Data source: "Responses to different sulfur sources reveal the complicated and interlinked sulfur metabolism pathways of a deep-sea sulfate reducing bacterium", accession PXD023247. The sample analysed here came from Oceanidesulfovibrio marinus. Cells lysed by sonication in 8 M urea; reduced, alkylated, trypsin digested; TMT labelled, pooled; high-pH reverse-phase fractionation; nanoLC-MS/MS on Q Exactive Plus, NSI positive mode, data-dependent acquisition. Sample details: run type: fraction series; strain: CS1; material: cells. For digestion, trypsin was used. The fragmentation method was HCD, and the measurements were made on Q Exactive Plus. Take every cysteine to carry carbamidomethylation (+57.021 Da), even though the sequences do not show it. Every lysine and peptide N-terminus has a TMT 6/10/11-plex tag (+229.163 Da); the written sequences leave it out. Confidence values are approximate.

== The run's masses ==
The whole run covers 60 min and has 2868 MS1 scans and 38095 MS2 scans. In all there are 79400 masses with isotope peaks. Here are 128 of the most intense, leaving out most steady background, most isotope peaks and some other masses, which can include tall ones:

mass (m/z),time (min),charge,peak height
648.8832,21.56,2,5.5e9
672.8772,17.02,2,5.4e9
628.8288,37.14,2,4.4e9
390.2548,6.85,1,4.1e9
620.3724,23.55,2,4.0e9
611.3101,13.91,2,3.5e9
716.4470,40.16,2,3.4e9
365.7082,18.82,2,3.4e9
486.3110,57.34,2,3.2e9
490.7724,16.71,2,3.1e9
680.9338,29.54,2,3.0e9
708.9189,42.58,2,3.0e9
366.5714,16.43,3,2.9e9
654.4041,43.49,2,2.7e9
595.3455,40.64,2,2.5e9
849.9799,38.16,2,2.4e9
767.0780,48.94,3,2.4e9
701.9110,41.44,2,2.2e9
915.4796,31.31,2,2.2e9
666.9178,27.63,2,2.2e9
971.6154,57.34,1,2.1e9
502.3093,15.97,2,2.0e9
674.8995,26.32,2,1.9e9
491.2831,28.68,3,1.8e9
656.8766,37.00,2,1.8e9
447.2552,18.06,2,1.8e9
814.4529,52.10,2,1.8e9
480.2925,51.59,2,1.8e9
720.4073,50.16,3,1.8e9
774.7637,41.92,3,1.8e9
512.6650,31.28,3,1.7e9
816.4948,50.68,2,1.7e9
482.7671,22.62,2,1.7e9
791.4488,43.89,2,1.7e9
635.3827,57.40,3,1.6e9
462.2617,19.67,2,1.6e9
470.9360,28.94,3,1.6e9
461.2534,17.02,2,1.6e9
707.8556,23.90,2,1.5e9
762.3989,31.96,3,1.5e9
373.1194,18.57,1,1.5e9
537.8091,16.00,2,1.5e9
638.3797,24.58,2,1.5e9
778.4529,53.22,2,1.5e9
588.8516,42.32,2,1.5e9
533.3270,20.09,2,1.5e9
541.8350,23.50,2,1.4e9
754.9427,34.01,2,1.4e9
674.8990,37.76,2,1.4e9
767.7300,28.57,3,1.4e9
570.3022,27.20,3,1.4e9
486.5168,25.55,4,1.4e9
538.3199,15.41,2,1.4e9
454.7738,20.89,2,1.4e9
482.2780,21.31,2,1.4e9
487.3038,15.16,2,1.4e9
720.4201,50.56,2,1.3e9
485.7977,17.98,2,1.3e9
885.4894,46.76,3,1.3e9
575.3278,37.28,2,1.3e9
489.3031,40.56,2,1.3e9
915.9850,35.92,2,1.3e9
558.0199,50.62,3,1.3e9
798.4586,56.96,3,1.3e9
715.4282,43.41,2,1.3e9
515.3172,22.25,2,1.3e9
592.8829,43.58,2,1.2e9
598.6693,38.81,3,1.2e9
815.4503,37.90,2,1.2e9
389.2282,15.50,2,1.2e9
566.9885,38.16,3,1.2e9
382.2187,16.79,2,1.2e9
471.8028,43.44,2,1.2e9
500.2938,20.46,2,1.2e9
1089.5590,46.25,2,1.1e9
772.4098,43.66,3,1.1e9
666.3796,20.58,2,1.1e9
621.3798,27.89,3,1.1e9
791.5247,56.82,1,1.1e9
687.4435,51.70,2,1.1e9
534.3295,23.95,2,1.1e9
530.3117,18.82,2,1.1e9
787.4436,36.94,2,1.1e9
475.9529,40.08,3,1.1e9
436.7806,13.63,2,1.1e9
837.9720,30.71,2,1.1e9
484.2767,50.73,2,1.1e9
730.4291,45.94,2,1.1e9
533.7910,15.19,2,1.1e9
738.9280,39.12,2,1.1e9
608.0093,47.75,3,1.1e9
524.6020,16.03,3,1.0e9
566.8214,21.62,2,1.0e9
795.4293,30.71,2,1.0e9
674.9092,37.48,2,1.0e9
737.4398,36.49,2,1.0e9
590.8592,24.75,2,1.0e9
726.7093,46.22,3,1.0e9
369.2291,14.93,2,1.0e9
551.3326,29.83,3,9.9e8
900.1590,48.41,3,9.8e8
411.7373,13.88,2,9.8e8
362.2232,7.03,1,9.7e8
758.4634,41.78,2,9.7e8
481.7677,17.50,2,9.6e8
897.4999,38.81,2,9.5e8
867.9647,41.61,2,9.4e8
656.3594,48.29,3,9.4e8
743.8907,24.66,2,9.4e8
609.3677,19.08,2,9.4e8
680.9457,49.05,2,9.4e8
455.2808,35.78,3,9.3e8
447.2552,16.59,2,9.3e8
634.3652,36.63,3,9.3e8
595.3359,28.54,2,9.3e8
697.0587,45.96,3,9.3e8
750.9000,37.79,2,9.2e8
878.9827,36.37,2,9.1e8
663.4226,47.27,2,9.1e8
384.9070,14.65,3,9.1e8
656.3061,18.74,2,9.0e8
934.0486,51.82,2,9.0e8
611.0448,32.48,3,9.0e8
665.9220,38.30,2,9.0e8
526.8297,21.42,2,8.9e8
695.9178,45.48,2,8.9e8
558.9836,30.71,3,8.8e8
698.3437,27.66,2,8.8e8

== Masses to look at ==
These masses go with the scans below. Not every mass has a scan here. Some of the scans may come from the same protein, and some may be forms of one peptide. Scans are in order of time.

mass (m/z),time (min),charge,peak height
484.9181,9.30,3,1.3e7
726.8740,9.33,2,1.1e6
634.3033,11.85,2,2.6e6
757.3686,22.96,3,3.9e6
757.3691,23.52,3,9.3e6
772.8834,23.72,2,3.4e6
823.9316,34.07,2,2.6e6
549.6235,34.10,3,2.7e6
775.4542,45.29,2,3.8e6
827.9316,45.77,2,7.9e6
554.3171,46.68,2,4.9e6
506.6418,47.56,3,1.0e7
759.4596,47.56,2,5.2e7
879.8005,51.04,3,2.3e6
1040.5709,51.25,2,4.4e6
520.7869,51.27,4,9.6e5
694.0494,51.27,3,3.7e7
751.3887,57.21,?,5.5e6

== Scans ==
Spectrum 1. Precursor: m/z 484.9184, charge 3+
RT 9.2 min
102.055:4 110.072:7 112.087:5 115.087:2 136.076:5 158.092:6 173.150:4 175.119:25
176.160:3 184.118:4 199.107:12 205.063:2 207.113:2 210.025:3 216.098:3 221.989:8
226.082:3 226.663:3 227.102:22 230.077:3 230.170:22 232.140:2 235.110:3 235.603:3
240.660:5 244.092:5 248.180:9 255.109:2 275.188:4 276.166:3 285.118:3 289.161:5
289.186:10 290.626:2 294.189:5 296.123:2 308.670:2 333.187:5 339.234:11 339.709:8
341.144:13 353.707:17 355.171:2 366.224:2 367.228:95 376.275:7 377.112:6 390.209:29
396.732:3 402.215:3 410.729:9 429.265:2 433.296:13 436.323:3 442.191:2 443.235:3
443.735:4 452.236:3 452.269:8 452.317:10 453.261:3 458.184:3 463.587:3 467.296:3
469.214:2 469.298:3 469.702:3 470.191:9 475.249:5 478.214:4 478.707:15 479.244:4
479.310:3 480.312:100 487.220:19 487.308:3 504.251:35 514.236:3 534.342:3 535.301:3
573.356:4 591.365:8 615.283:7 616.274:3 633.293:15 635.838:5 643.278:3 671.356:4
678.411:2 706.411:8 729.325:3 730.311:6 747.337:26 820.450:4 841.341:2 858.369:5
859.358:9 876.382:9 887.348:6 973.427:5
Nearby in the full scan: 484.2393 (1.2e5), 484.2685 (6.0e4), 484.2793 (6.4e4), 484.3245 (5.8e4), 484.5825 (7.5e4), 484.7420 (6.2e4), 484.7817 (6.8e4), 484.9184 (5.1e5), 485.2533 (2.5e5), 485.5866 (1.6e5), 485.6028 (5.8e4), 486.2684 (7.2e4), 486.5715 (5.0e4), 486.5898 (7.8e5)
Annotated peaks: {"102.055": "imm E", "110.072": "imm H", "112.087": "imm R-NH3", "158.092": "y1-NH3", "175.119": "y1", "184.118": "b1++", "199.107": "int(PE-CO)", "216.098": "int(GGT)", "226.082": "int(EN-H2O)", "227.102": "int(PE)", "230.170": "whole tag", "240.660": "b2++", "244.092": "int(EN)", "276.166": "y2", "289.186": "b3++", "333.187": "y3", "339.234": "a1", "341.144": "int(PEN)", "353.707": "b4++", "367.228": "b1", "390.209": "y4", "402.215": "b5-NH3++", "410.729": "b5++", "452.317": "a2", "470.191": "int(PENE)", "475.249": "b6++", "478.214": "y9-H2O++", "478.707": "y9-NH3++", "479.244": "precursor-NH3+++", "480.312": "b2", "487.220": "y9++", "504.251": "y5", "615.283": "y6-H2O", "633.293": "y6", "678.411": "a4", "706.411": "b4", "729.325": "y7-H2O", "730.311": "y7-NH3", "747.337": "y7", "820.450": "b5", "858.369": "y8-H2O", "859.358": "y8-NH3", "876.382": "y8", "973.427": "y9"}
Proposed sequence: HLPENENGGTR - 99%
Protein: Nitrilase (E8L03_09590, A0ABX6NGA2)

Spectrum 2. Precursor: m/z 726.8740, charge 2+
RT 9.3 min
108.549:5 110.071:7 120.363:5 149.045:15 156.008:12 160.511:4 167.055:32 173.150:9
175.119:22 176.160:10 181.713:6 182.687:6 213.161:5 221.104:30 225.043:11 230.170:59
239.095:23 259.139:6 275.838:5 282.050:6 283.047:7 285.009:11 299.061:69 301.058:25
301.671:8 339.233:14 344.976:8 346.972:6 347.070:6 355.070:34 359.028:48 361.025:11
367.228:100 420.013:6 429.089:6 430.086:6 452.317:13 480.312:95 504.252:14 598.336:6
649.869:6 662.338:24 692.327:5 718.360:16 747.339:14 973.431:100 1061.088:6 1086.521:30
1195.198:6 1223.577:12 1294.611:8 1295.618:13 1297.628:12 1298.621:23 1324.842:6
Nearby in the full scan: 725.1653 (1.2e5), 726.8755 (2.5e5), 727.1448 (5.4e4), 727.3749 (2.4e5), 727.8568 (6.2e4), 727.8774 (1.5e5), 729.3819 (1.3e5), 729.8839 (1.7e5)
Same neutral mass as scan 1, at another charge and at about the same time. The peaks in common include that scan's b1, b2, y1, y5, y7 and y9.
Annotated peaks: {"110.071": "imm H", "175.119": "y1", "230.170": "whole tag", "259.139": "y2-NH3", "339.233": "a1", "367.228": "b1", "452.317": "a2", "480.312": "b2", "504.252": "y5", "718.360": "precursor-NH3++", "747.339": "y7", "973.431": "y9", "1086.521": "y10"}
Proposed sequence: HLPENENGGTR - 98%
Protein: Nitrilase (E8L03_09590, A0ABX6NGA2)

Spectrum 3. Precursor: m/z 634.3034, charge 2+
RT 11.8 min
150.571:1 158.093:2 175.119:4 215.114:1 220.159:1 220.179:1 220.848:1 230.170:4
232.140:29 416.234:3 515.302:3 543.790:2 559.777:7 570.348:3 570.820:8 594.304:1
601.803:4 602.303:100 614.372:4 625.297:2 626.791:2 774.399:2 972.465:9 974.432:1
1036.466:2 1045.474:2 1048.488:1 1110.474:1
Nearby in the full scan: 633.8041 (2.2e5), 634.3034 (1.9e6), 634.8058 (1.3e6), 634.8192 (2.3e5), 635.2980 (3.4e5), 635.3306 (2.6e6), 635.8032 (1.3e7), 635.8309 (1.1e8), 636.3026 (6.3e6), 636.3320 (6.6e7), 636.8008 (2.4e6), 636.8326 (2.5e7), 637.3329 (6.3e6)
Annotated peaks: {"158.093": "y1-NH3", "175.119": "y1", "215.114": "y2-NH3", "230.170": "whole tag", "232.140": "y2", "416.234": "b2", "515.302": "b3", "602.303": "precursor-CH4SO++", "614.372": "b4", "625.297": "precursor-H2O++", "774.399": "b5", "972.465": "b7-CH4SO", "1036.466": "b7"}
Proposed sequence: GEVVCM[Oxidation]DGR - 99%
Protein: Dihydropyrimidinase (hydA, A0A6P1ZKE5)

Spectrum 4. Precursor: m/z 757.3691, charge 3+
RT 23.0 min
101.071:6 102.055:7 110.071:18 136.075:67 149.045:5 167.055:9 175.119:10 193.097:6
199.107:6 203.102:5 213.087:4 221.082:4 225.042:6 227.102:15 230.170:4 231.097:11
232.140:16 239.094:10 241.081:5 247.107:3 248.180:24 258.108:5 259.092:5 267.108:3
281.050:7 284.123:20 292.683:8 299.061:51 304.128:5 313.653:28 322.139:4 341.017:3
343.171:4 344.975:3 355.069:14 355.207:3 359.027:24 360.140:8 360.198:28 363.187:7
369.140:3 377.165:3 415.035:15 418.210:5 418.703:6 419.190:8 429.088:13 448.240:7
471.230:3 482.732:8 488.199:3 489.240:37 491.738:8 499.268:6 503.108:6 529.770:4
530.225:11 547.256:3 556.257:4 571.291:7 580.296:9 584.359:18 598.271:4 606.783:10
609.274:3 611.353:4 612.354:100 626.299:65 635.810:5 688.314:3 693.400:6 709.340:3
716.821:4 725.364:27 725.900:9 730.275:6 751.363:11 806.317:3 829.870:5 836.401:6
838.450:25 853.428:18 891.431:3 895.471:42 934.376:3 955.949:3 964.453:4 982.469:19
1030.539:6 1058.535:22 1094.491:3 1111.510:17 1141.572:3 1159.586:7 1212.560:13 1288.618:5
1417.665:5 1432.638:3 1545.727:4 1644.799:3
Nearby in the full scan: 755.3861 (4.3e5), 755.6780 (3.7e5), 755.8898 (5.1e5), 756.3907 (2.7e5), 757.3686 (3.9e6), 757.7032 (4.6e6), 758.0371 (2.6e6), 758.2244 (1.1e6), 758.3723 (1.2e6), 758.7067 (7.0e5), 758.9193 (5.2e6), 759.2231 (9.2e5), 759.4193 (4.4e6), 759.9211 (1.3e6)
Annotated peaks: {"101.071": "imm Q", "102.055": "imm E", "110.071": "imm H", "136.075": "imm Y", "175.119": "y1", "199.107": "int(PE-CO)", "203.102": "int(TE-CO)", "213.087": "int(TE-H2O)", "227.102": "int(PE)", "230.170": "whole tag", "231.097": "int(TE)", "232.140": "y2", "241.081": "int(EE-H2O)", "258.108": "int(EQ)", "259.092": "int(EE)", "267.108": "int(HE)", "284.123": "int(PEG)", "304.128": "int(GYT-H2O)", "313.653": "y5++", "322.139": "int(GYT)", "343.171": "y3-NH3", "360.140": "int(TEE)", "360.198": "y3", "363.187": "y6++", "418.210": "y7-H2O++", "418.703": "y7-NH3++", "471.230": "y4-H2O", "482.732": "y8-H2O++", "488.199": "int(TEEQ)", "489.240": "y4", "491.738": "y8++", "499.268": "b3", "547.256": "y9-H2O++", "556.257": "y9++", "584.359": "a4", "598.271": "y10-NH3++", "606.783": "y10++", "609.274": "y5-NH3", "612.354": "b4", "626.299": "y5", "688.314": "y11++", "716.821": "y12++", "725.364": "y6", "751.363": "precursor-H2O+++", "829.870": "y14++", "836.401": "y7-NH3", "838.450": "b6", "853.428": "y7", "891.431": "b14++", "895.471": "b7", "955.949": "b15++", "964.453": "y8-H2O", "982.469": "y8", "1030.539": "a8", "1058.535": "b8", "1094.491": "y9-NH3", "1111.510": "y9", "1141.572": "b9-H2O", "1159.586": "b9", "1212.560": "y10", "1288.618": "b10", "1417.665": "b11", "1432.638": "y12", "1545.727": "b12", "1644.799": "b13"}
Proposed sequence: Q[Ammonia-loss]TGIPEGYTEEQVHEQGR - 70%
Protein: PpiC domain-containing protein (DQK91_06705, A0A6P1ZII6), if the peptide is right

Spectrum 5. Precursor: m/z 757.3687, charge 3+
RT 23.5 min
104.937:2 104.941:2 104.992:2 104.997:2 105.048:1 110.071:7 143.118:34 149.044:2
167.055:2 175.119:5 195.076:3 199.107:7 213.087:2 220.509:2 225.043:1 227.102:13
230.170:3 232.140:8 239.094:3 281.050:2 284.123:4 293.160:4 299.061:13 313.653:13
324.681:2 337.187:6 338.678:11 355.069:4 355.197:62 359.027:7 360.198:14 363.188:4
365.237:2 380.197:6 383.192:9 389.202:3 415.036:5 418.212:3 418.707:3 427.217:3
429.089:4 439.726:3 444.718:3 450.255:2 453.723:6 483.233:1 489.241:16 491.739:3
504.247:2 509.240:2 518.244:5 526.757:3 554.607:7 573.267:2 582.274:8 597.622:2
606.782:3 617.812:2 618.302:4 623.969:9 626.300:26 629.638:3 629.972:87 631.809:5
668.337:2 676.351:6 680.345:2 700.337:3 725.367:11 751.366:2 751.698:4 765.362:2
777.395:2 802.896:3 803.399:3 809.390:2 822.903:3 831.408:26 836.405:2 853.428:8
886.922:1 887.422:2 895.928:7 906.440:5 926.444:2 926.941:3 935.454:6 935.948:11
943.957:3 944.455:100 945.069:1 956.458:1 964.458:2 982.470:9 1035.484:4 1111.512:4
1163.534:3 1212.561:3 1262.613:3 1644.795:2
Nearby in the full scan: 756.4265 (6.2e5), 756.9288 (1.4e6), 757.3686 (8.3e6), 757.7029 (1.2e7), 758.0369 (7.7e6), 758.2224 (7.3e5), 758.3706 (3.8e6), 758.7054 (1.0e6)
Annotated peaks: {"110.071": "imm H", "175.119": "y1", "230.170": "whole tag", "232.140": "y2", "284.123": "int(PEG)", "313.653": "y5++", "360.198": "y3", "363.188": "y6++", "418.212": "y7-H2O++", "418.707": "y7-NH3++", "427.217": "y7++", "489.241": "y4", "491.739": "y8++", "606.782": "y10++", "626.300": "y5", "725.367": "y6", "751.366": "precursor-H2O+++", "751.698": "precursor-NH3+++", "836.405": "y7-NH3", "853.428": "y7", "964.458": "y8-H2O", "982.470": "y8", "1111.512": "y9", "1212.561": "y10", "1644.795": "b13"}
Proposed sequence: Q[Ammonia-loss]TGIPEGYTEEQVHEQGR - 65%
Protein: PpiC domain-containing protein (DQK91_06705, A0A6P1ZII6), if the peptide is right

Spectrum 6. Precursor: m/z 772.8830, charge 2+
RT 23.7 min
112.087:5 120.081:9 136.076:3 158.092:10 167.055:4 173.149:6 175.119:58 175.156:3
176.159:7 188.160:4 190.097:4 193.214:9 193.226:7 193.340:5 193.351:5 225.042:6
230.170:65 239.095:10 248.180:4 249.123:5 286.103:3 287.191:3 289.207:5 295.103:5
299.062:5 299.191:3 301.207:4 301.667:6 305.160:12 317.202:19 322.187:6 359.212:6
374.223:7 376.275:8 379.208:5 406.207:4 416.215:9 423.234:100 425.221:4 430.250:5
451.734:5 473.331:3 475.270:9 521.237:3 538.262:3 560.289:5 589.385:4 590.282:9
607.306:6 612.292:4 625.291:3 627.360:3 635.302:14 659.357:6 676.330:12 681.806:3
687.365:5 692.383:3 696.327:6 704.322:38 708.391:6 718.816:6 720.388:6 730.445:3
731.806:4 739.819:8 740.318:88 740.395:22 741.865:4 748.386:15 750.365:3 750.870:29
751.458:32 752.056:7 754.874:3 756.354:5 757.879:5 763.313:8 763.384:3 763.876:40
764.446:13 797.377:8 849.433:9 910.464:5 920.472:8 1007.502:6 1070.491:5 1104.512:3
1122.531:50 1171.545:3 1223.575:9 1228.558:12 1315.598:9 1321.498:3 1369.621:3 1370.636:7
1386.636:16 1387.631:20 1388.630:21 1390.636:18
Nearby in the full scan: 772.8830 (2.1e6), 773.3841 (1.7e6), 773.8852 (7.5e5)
Annotated peaks: {"112.087": "imm R-NH3", "120.081": "imm F", "158.092": "y1-NH3", "175.119": "y1", "230.170": "whole tag", "249.123": "int(TF)", "289.207": "a1", "305.160": "y2-NH3", "317.202": "b1", "322.187": "y2", "374.223": "b2", "406.207": "y3-NH3", "423.234": "y3", "475.270": "b3", "521.237": "y4-NH3", "538.262": "y4", "607.306": "a4", "625.291": "y5", "635.302": "b4", "696.327": "y6", "720.388": "a5", "748.386": "b5", "763.876": "precursor-H2O++", "797.377": "y7", "849.433": "b6", "910.464": "y8", "920.472": "b7", "1007.502": "b8", "1070.491": "y9", "1104.512": "b9-H2O", "1122.531": "b9", "1171.545": "y10", "1223.575": "b10", "1228.558": "y11", "1370.636": "b11"}
Proposed sequence: SGTCITASDTFR - 99%
Protein: Dihydropyrimidinase (hydA, A0A6P1ZKE5)

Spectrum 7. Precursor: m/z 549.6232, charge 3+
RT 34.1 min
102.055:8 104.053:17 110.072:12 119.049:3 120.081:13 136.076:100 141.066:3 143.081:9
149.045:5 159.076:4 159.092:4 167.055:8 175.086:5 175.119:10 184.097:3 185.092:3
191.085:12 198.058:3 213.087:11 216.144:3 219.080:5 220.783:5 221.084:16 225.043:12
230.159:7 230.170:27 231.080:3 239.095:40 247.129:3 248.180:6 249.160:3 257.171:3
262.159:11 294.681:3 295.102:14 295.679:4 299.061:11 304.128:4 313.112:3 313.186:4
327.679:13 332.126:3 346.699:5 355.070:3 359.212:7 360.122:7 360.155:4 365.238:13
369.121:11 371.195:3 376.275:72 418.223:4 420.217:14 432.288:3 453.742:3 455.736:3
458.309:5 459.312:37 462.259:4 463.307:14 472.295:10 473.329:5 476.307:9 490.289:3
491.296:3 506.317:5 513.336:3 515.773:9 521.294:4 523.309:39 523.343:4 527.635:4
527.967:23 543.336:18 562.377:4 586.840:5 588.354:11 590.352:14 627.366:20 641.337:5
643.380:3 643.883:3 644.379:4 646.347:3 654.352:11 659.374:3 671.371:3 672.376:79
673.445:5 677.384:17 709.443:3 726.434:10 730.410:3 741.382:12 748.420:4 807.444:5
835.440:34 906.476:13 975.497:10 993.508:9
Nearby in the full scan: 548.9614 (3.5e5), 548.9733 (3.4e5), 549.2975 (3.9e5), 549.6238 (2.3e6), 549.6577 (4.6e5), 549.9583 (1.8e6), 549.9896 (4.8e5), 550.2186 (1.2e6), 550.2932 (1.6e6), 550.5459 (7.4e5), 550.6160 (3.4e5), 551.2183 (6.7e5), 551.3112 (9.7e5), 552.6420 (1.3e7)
Annotated peaks: {"102.055": "imm E", "104.053": "imm M", "136.076": "imm Y", "141.066": "int(AS-H2O)", "159.076": "int(AS)", "191.085": "int(SM-CO)", "219.080": "int(SM)", "230.159": "y2-CH4SO++", "230.170": "whole tag", "262.159": "y2++", "295.679": "y3-CH4SO++", "327.679": "y3++", "359.212": "b1", "371.195": "y4++", "376.275": "y1", "459.312": "y2-CH4SO", "472.295": "b2", "523.309": "y2", "543.336": "b3", "590.352": "y3-CH4SO", "644.379": "a4", "654.352": "y3", "672.376": "b4", "677.384": "y4-CH4SO", "741.382": "y4", "748.420": "y5-CH4SO", "807.444": "a5", "835.440": "b5", "906.476": "b6", "993.508": "b7"}
Proposed sequence: ELAEYASMM[Oxidation]K - 98%
Protein: PpiC domain-containing protein (DQK91_06705, A0A6P1ZII6)

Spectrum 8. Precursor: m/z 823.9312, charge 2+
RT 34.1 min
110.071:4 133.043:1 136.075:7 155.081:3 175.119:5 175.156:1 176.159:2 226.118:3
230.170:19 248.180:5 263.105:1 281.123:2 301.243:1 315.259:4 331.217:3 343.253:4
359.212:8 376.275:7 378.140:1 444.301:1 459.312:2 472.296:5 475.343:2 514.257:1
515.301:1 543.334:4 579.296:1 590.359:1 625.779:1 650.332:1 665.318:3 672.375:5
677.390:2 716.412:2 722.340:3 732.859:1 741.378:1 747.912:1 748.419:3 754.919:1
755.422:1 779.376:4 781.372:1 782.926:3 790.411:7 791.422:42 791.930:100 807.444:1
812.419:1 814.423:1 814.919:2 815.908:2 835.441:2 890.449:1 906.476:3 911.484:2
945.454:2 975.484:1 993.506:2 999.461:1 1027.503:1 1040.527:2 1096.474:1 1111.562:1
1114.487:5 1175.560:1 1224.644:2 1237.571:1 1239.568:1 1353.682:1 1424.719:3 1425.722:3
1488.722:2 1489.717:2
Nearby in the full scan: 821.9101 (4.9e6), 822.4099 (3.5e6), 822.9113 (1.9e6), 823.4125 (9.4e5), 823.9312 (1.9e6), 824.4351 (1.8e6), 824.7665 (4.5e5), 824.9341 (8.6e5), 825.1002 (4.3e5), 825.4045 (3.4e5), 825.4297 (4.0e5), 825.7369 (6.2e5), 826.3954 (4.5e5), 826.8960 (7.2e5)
The same neutral mass as scan 7, at another charge and at about the same time. A modification may sit on another residue here, which would move the fragments between the two sites. Shared peaks include scan 7's b2, b3, b4, b5, b6, b7, y1 and y4.
Annotated peaks: {"136.075": "imm Y", "230.170": "whole tag", "331.217": "a1", "359.212": "b1", "376.275": "y1", "444.301": "a2", "472.296": "b2", "543.334": "b3", "672.375": "b4", "741.378": "y4", "748.419": "y5-CH4SO", "791.930": "precursor-CH4SO++", "807.444": "a5", "812.419": "y5", "814.919": "precursor-H2O++", "835.441": "b5", "906.476": "b6", "911.484": "y6-CH4SO", "975.484": "y6", "993.506": "b7", "1040.527": "y7-CH4SO", "1111.562": "y8-CH4SO", "1175.560": "y8", "1224.644": "y9-CH4SO"}
Proposed sequence: ELAEYASM[Oxidation]MK - 55% or ELAEYASMM[Oxidation]K - 40%
Protein: PpiC domain-containing protein (DQK91_06705, A0A6P1ZII6)

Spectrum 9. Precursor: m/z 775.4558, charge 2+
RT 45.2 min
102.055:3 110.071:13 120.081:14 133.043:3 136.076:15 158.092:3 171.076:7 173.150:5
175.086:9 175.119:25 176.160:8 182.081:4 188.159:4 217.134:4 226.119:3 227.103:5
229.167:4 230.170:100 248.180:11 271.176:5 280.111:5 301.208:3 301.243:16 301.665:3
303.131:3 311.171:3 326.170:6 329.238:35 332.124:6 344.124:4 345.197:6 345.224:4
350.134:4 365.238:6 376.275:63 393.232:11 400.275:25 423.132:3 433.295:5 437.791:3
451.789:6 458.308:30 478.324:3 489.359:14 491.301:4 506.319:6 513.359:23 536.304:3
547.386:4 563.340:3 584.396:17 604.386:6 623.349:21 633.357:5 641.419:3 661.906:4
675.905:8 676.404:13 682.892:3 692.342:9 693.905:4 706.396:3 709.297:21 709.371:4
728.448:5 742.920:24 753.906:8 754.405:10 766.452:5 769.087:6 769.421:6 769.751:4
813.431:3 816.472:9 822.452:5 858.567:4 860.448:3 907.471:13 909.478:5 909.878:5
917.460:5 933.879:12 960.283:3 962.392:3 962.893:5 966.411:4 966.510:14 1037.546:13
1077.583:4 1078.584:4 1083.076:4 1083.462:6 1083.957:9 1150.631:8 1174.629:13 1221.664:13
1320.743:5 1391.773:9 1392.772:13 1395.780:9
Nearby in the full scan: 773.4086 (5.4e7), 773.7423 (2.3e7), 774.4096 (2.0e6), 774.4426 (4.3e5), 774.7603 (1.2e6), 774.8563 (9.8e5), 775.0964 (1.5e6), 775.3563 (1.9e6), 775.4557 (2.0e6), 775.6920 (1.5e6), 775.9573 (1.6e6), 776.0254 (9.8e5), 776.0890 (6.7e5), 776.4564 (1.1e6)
Annotated peaks: {"230.170": "whole tag", "301.243": "a1", "329.238": "b1", "376.275": "y1", "400.275": "b2", "491.301": "y2", "513.359": "b3", "584.396": "b4", "641.419": "b5", "692.342": "y3-NH3", "709.371": "y3", "728.448": "b6", "766.452": "precursor-H2O++", "822.452": "y4", "909.478": "y5", "966.510": "y6", "1037.546": "y7", "1150.631": "y8", "1174.629": "b9", "1221.664": "y9"}
Proposed sequence: VALAGSLW[Dioxidation]DK - 90%
Protein: Nitrilase (E8L03_09590, A0ABX6NGA2)

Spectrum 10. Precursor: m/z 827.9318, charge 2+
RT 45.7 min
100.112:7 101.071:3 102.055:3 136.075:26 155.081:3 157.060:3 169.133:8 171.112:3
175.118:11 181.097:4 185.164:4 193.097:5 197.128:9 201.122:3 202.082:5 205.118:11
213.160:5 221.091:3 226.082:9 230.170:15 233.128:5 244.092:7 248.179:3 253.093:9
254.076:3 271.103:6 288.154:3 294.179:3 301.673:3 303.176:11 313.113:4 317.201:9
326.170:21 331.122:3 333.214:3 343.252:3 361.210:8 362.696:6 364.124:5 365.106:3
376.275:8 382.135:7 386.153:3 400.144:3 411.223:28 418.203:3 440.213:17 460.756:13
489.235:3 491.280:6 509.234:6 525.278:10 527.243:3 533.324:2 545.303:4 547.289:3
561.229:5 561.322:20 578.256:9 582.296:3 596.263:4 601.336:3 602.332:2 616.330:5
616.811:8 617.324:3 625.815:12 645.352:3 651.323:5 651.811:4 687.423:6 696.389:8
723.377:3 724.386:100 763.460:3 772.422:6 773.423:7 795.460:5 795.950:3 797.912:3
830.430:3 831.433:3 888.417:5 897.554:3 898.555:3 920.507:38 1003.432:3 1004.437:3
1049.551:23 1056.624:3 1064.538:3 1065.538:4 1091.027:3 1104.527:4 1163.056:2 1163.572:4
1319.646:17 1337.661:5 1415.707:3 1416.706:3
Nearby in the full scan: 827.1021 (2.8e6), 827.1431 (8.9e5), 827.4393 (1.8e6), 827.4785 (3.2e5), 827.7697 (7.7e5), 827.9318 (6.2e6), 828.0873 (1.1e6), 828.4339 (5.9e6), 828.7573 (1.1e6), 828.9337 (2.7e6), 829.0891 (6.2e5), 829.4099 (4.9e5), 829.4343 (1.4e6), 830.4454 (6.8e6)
Annotated peaks: {"102.055": "imm E", "136.075": "imm Y", "205.118": "y2", "230.170": "whole tag", "288.154": "int(SSI)", "313.113": "int(ENS-H2O)", "317.201": "b1", "326.170": "int(PVE)", "331.122": "int(ENS)", "440.213": "int(PVEN)", "489.235": "int(YPVE)", "527.243": "int(PVENS)", "533.324": "a3", "561.322": "b3", "696.389": "a4", "724.386": "b4", "920.507": "b6", "1049.551": "b7", "1319.646": "b10-H2O", "1337.661": "b10"}
Proposed sequence: SPFYPVENSSIVS - 95%
Protein: Nitrilase (E8L03_09590, A0ABX6NGA2)
Probably co-isolated: MPSAVGYQPTLGTDLGDLQER (3+), giving y1 175.118, y4 545.303, b4 616.330, b6 772.422, y7 830.430

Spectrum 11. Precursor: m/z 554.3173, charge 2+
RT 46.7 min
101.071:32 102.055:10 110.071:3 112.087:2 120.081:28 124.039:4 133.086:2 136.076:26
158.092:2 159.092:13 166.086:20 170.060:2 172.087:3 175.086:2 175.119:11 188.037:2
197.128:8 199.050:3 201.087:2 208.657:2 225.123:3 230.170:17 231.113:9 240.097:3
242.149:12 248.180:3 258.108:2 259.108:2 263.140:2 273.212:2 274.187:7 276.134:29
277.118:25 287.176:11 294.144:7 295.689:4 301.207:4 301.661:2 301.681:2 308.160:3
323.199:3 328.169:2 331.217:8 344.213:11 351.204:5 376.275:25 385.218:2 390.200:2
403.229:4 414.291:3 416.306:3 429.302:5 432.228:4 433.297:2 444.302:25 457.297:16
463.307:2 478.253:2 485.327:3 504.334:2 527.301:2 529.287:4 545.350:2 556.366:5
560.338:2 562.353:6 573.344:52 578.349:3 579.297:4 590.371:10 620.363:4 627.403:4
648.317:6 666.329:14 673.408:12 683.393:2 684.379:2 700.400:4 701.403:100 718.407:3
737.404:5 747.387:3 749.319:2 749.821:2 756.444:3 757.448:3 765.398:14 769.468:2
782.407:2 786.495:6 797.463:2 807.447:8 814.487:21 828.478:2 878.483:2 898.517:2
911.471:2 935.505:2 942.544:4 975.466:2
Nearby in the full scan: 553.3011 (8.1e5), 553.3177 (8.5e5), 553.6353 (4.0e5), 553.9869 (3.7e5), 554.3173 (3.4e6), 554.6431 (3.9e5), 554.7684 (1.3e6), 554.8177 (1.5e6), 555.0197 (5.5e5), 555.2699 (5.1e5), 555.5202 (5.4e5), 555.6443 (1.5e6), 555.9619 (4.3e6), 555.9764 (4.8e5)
Annotated peaks: no assignments
Proposed sequence: unknown

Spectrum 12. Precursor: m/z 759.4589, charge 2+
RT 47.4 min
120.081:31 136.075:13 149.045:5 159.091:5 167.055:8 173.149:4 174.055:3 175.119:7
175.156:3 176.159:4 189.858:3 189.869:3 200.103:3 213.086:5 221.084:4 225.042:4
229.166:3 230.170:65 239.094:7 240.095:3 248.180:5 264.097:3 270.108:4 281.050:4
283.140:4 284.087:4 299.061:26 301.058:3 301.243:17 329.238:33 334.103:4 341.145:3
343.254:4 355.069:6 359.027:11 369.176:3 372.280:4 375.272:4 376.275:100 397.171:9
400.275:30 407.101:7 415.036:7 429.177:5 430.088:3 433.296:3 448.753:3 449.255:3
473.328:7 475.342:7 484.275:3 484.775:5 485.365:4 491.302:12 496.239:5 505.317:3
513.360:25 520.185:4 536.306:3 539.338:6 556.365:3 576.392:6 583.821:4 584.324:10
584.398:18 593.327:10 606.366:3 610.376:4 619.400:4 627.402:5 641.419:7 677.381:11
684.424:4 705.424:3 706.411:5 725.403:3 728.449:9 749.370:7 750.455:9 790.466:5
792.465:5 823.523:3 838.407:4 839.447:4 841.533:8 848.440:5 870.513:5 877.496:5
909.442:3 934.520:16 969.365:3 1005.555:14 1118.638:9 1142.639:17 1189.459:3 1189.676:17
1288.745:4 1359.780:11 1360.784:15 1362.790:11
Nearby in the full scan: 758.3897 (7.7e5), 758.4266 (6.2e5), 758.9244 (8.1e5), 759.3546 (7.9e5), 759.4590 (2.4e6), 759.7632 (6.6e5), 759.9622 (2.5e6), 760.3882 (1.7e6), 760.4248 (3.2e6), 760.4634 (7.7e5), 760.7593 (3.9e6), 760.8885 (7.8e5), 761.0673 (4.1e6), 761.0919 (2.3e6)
Against scan 9, the neutral mass is about 31.99 Da lighter. The peaks in common include scan 9's b1, b2, b3, b4, b5, b6, y1 and y2. Shifted by that mass: that scan's b9 to 1142.639, y3 to 677.381, y4 to 790.466, y5 to 877.496, y6 to 934.520.
Annotated peaks: {"159.091": "imm W", "230.170": "whole tag", "301.243": "a1", "329.238": "b1", "372.280": "a2", "376.275": "y1", "400.275": "b2", "485.365": "a3", "491.302": "y2", "513.360": "b3", "584.398": "b4", "641.419": "b5", "677.381": "y3", "728.449": "b6", "750.455": "precursor-H2O++", "790.466": "y4", "823.523": "b7-H2O", "841.533": "b7", "877.496": "y5", "934.520": "y6", "1005.555": "y7", "1118.638": "y8", "1142.639": "b9", "1189.676": "y9"}
Proposed sequence: VALAGSLWDK - 99%
Protein: Nitrilase (E8L03_09590, A0ABX6NGA2)

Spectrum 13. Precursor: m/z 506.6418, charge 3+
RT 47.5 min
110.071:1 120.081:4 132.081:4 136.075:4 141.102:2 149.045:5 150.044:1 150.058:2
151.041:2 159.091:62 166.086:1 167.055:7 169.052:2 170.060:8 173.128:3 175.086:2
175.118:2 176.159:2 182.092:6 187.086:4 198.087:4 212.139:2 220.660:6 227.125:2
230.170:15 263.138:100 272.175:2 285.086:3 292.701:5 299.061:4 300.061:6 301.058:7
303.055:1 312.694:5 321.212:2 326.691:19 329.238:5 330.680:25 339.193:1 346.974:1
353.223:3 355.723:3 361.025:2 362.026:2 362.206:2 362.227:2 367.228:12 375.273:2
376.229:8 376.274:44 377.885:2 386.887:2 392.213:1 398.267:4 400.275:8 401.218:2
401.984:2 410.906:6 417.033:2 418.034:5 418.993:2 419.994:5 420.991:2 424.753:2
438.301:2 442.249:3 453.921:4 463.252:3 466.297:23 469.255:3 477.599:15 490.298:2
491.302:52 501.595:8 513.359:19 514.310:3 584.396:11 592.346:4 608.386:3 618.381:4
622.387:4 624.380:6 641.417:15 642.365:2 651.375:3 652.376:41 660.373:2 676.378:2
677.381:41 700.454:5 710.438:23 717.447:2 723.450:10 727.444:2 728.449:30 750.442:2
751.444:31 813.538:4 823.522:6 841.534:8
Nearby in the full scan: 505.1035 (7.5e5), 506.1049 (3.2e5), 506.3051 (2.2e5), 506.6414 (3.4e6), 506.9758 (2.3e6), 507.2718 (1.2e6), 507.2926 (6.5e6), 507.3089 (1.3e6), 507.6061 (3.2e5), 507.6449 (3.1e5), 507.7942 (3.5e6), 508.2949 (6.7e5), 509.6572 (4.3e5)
Same neutral mass as scan 12, in a different charge state and at about the same time. The peaks in common include scan 12's b3, b4, b5, b6, b7, y1, y2 and y3.
Annotated peaks: {"159.091": "imm W", "230.170": "whole tag", "329.238": "b1", "330.680": "y3-NH3++", "339.193": "y3++", "376.274": "y1", "400.275": "b2", "491.302": "y2", "513.359": "b3", "584.396": "b4", "641.417": "b5", "677.381": "y3", "700.454": "a6", "710.438": "b6-H2O", "728.449": "b6", "813.538": "a7", "823.522": "b7-H2O", "841.534": "b7"}
Proposed sequence: VALAGSLWDK - 99%
Protein: Nitrilase (E8L03_09590, A0ABX6NGA2)

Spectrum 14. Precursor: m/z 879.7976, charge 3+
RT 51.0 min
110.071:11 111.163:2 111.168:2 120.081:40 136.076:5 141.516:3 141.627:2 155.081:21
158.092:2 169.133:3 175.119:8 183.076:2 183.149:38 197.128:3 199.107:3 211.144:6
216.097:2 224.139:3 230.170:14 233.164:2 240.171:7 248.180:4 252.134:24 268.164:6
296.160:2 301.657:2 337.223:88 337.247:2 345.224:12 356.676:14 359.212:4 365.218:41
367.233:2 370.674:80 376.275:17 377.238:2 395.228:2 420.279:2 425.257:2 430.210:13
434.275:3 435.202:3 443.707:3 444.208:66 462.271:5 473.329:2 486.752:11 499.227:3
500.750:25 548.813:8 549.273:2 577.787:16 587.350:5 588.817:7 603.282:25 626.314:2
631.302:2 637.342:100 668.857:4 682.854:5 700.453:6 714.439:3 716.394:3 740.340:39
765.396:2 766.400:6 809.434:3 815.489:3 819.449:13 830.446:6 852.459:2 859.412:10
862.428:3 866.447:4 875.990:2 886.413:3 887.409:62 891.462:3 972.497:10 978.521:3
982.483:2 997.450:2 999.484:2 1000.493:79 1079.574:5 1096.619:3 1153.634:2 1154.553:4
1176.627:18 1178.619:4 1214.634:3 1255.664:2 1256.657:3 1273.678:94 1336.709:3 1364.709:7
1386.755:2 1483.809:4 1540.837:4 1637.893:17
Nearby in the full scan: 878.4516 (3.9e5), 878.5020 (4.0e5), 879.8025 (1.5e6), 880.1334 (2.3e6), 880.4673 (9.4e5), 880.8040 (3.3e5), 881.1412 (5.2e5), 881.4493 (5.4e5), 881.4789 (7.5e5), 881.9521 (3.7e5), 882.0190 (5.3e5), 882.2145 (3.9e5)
Annotated peaks: {"110.071": "imm H", "120.081": "imm F", "136.076": "imm Y", "155.081": "int(PG)", "158.092": "y1-NH3", "175.119": "y1", "183.149": "int(IP-CO)", "199.107": "int(PT)", "211.144": "int(IP)", "230.170": "whole tag", "252.134": "int(PGP)", "268.164": "int(IPG)", "296.160": "int(PPT)", "345.224": "y3", "359.212": "b1", "365.218": "int(IPGP)", "370.674": "b4++", "395.228": "int(PPTV)", "435.202": "b5-H2O++", "444.208": "b5++", "462.271": "int(PGPIP)", "500.750": "b6++", "549.273": "b7++", "577.787": "b8++", "587.350": "y5", "588.817": "y10++", "603.282": "b3", "626.314": "b9++", "637.342": "y11++", "682.854": "b10++", "716.394": "y6", "740.340": "b4", "819.449": "y15++", "859.412": "a5", "862.428": "y7-NH3", "875.990": "y16++", "887.409": "b5", "972.497": "a6", "978.521": "y8", "982.483": "b6-H2O", "1000.493": "b6", "1079.574": "y9", "1176.627": "y10", "1255.664": "y11-H2O", "1256.657": "y11-NH3", "1273.678": "y11", "1336.709": "a10", "1364.709": "b10", "1386.755": "y12", "1483.809": "y13", "1540.837": "y14", "1637.893": "y15"}
Proposed sequence: EEDHFIPGPIPPTVYEIEGIR - 99%
Protein: Nitrilase (E8L03_09590, A0ABX6NGA2)

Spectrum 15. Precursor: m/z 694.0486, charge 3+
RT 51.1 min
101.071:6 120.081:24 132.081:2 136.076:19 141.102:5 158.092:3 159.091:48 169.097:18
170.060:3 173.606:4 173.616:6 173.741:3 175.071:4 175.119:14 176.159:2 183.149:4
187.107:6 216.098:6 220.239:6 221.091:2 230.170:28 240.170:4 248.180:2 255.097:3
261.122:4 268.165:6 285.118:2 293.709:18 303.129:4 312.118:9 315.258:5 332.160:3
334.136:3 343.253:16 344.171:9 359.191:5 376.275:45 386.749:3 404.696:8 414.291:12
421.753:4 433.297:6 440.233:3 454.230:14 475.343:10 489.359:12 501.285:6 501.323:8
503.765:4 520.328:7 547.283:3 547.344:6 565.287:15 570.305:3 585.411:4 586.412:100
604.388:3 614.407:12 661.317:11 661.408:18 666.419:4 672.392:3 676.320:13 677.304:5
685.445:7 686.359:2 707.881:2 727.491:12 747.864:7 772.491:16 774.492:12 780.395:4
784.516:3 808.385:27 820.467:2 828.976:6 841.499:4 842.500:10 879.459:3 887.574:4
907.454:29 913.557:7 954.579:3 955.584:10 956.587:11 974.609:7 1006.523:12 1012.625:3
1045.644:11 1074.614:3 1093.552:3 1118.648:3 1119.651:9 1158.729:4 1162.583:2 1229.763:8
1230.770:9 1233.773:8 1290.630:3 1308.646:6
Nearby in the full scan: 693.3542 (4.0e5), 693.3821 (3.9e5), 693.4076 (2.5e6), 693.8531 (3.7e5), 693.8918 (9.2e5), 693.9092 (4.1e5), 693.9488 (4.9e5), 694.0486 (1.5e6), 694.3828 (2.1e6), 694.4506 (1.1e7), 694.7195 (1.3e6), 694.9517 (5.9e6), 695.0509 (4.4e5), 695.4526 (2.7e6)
Annotated peaks: {"101.071": "imm Q", "120.081": "imm F", "159.091": "imm W", "169.097": "int(VS-H2O)", "175.071": "int(SS)", "187.107": "int(VS)", "216.098": "int(SQ)", "230.170": "whole tag", "285.118": "int(SSQ-H2O)", "293.709": "y3++", "303.129": "int(SSQ)", "376.275": "y1", "386.749": "y4++", "489.359": "y2", "501.285": "b3", "586.412": "y3", "661.317": "b4", "772.491": "y4", "780.395": "a5", "808.385": "b5", "879.459": "a6", "907.454": "b6", "1006.523": "b7", "1074.614": "y7", "1093.552": "b8", "1162.583": "b9-H2O", "1290.630": "b10-H2O", "1308.646": "b10"}
Proposed sequence: GVDCFVVSSQWPLK - 99%
Protein: Nitrilase (E8L03_09590, A0ABX6NGA2)
Probably co-isolated: LASLLGEVK (2+), giving b2 414.291, y2 475.343, b3 501.323, y3 604.388, b4 614.407, y4 661.408, b5 727.491, y5 774.492, b6 784.516, y6 887.574, b7 913.557, y7 974.609, b8 1012.625, y8 1045.644

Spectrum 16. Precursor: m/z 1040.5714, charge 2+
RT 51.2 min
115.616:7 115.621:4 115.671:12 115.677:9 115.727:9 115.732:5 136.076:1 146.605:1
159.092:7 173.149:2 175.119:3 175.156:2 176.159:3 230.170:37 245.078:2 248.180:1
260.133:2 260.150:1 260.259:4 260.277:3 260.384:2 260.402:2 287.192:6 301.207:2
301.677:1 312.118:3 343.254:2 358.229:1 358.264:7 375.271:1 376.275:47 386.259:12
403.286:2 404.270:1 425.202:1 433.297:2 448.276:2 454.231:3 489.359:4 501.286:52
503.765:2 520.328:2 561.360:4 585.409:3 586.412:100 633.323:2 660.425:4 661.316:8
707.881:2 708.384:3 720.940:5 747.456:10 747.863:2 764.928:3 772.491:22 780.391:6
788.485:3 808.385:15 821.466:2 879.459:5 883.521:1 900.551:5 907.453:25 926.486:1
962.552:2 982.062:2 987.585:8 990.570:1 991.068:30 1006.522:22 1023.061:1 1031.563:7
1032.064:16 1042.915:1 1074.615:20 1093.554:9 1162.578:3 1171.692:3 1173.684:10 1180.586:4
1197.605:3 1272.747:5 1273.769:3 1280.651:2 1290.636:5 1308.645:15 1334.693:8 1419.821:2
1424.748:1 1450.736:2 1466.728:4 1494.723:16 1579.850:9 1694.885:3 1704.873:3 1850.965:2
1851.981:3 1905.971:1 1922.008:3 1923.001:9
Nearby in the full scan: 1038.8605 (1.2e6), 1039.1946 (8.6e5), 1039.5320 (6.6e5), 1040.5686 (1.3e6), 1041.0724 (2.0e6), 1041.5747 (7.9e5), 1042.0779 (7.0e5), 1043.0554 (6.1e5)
Same neutral mass as scan 15, at another charge and at about the same time. The peaks in common include scan 15's b7, b8, b10, y1, y2, y3, y4 and y7.
Annotated peaks: {"159.092": "imm W", "230.170": "whole tag", "287.192": "b1", "358.264": "a2", "376.275": "y1", "386.259": "b2", "489.359": "y2", "501.286": "b3", "586.412": "y3", "633.323": "a4", "661.316": "b4", "772.491": "y4", "780.391": "a5", "808.385": "b5", "879.459": "a6", "883.521": "y5-NH3", "900.551": "y5", "907.453": "b6", "987.585": "y6", "1006.522": "b7", "1031.563": "precursor-H2O++", "1032.064": "precursor-NH3++", "1074.615": "y7", "1093.554": "b8", "1162.578": "b9-H2O", "1173.684": "y8", "1180.586": "b9", "1272.747": "y9", "1280.651": "a10", "1290.636": "b10-H2O", "1308.645": "b10", "1419.821": "y10", "1466.728": "a11", "1494.723": "b11", "1579.850": "y11", "1694.885": "y12", "1704.873": "b13"}
Proposed sequence: GVDCFVVSSQWPLK - 99%
Protein: Nitrilase (E8L03_09590, A0ABX6NGA2)

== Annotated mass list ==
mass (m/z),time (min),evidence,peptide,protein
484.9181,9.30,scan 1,HLPENENGGTR,Nitrilase (A0ABX6NGA2)
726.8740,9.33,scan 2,HLPENENGGTR,Nitrilase (A0ABX6NGA2)
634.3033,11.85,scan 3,GEVVCM[Oxidation]DGR,hydA
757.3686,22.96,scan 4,Q[Ammonia-loss]TGIPEGYTEEQVHEQGR (uncertain),"PpiC domain-containing protein (A0A6P1ZII6), if the peptide is right"
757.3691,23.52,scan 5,Q[Ammonia-loss]TGIPEGYTEEQVHEQGR (uncertain),"PpiC domain-containing protein (A0A6P1ZII6), if the peptide is right"
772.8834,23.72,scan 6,SGTCITASDTFR,hydA
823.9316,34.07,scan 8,ELAEYASM[Oxidation]MK (site uncertain),PpiC domain-containing protein (A0A6P1ZII6)
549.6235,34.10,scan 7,ELAEYASMM[Oxidation]K,PpiC domain-containing protein (A0A6P1ZII6)
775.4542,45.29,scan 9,VALAGSLW[Dioxidation]DK,Nitrilase (A0ABX6NGA2)
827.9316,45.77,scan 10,SPFYPVENSSIVS,Nitrilase (A0ABX6NGA2)
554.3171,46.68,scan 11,unknown,-
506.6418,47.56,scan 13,VALAGSLWDK,Nitrilase (A0ABX6NGA2)
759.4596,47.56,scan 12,VALAGSLWDK,Nitrilase (A0ABX6NGA2)
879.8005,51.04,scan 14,EEDHFIPGPIPPTVYEIEGIR,Nitrilase (A0ABX6NGA2)
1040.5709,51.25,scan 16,GVDCFVVSSQWPLK,Nitrilase (A0ABX6NGA2)
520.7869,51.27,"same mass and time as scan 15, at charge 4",GVDCFVVSSQWPLK,Nitrilase (A0ABX6NGA2)
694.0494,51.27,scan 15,GVDCFVVSSQWPLK,Nitrilase (A0ABX6NGA2)
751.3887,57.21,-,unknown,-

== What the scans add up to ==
- Scans 1, 2, 9, 10, 12, 13, 14, 15 and 16: 5 peptides of Nitrilase (E8L03_09590, A0ABX6NGA2). These scans cover residues 29-39, 80-89, 123-143, 165-178 and 257-269 of its 269 residues.
- Scans 3 and 6: 2 peptides of Dihydropyrimidinase (hydA, A0A6P1ZKE5). These scans cover residues 9-20 and 431-439 of its 458 residues.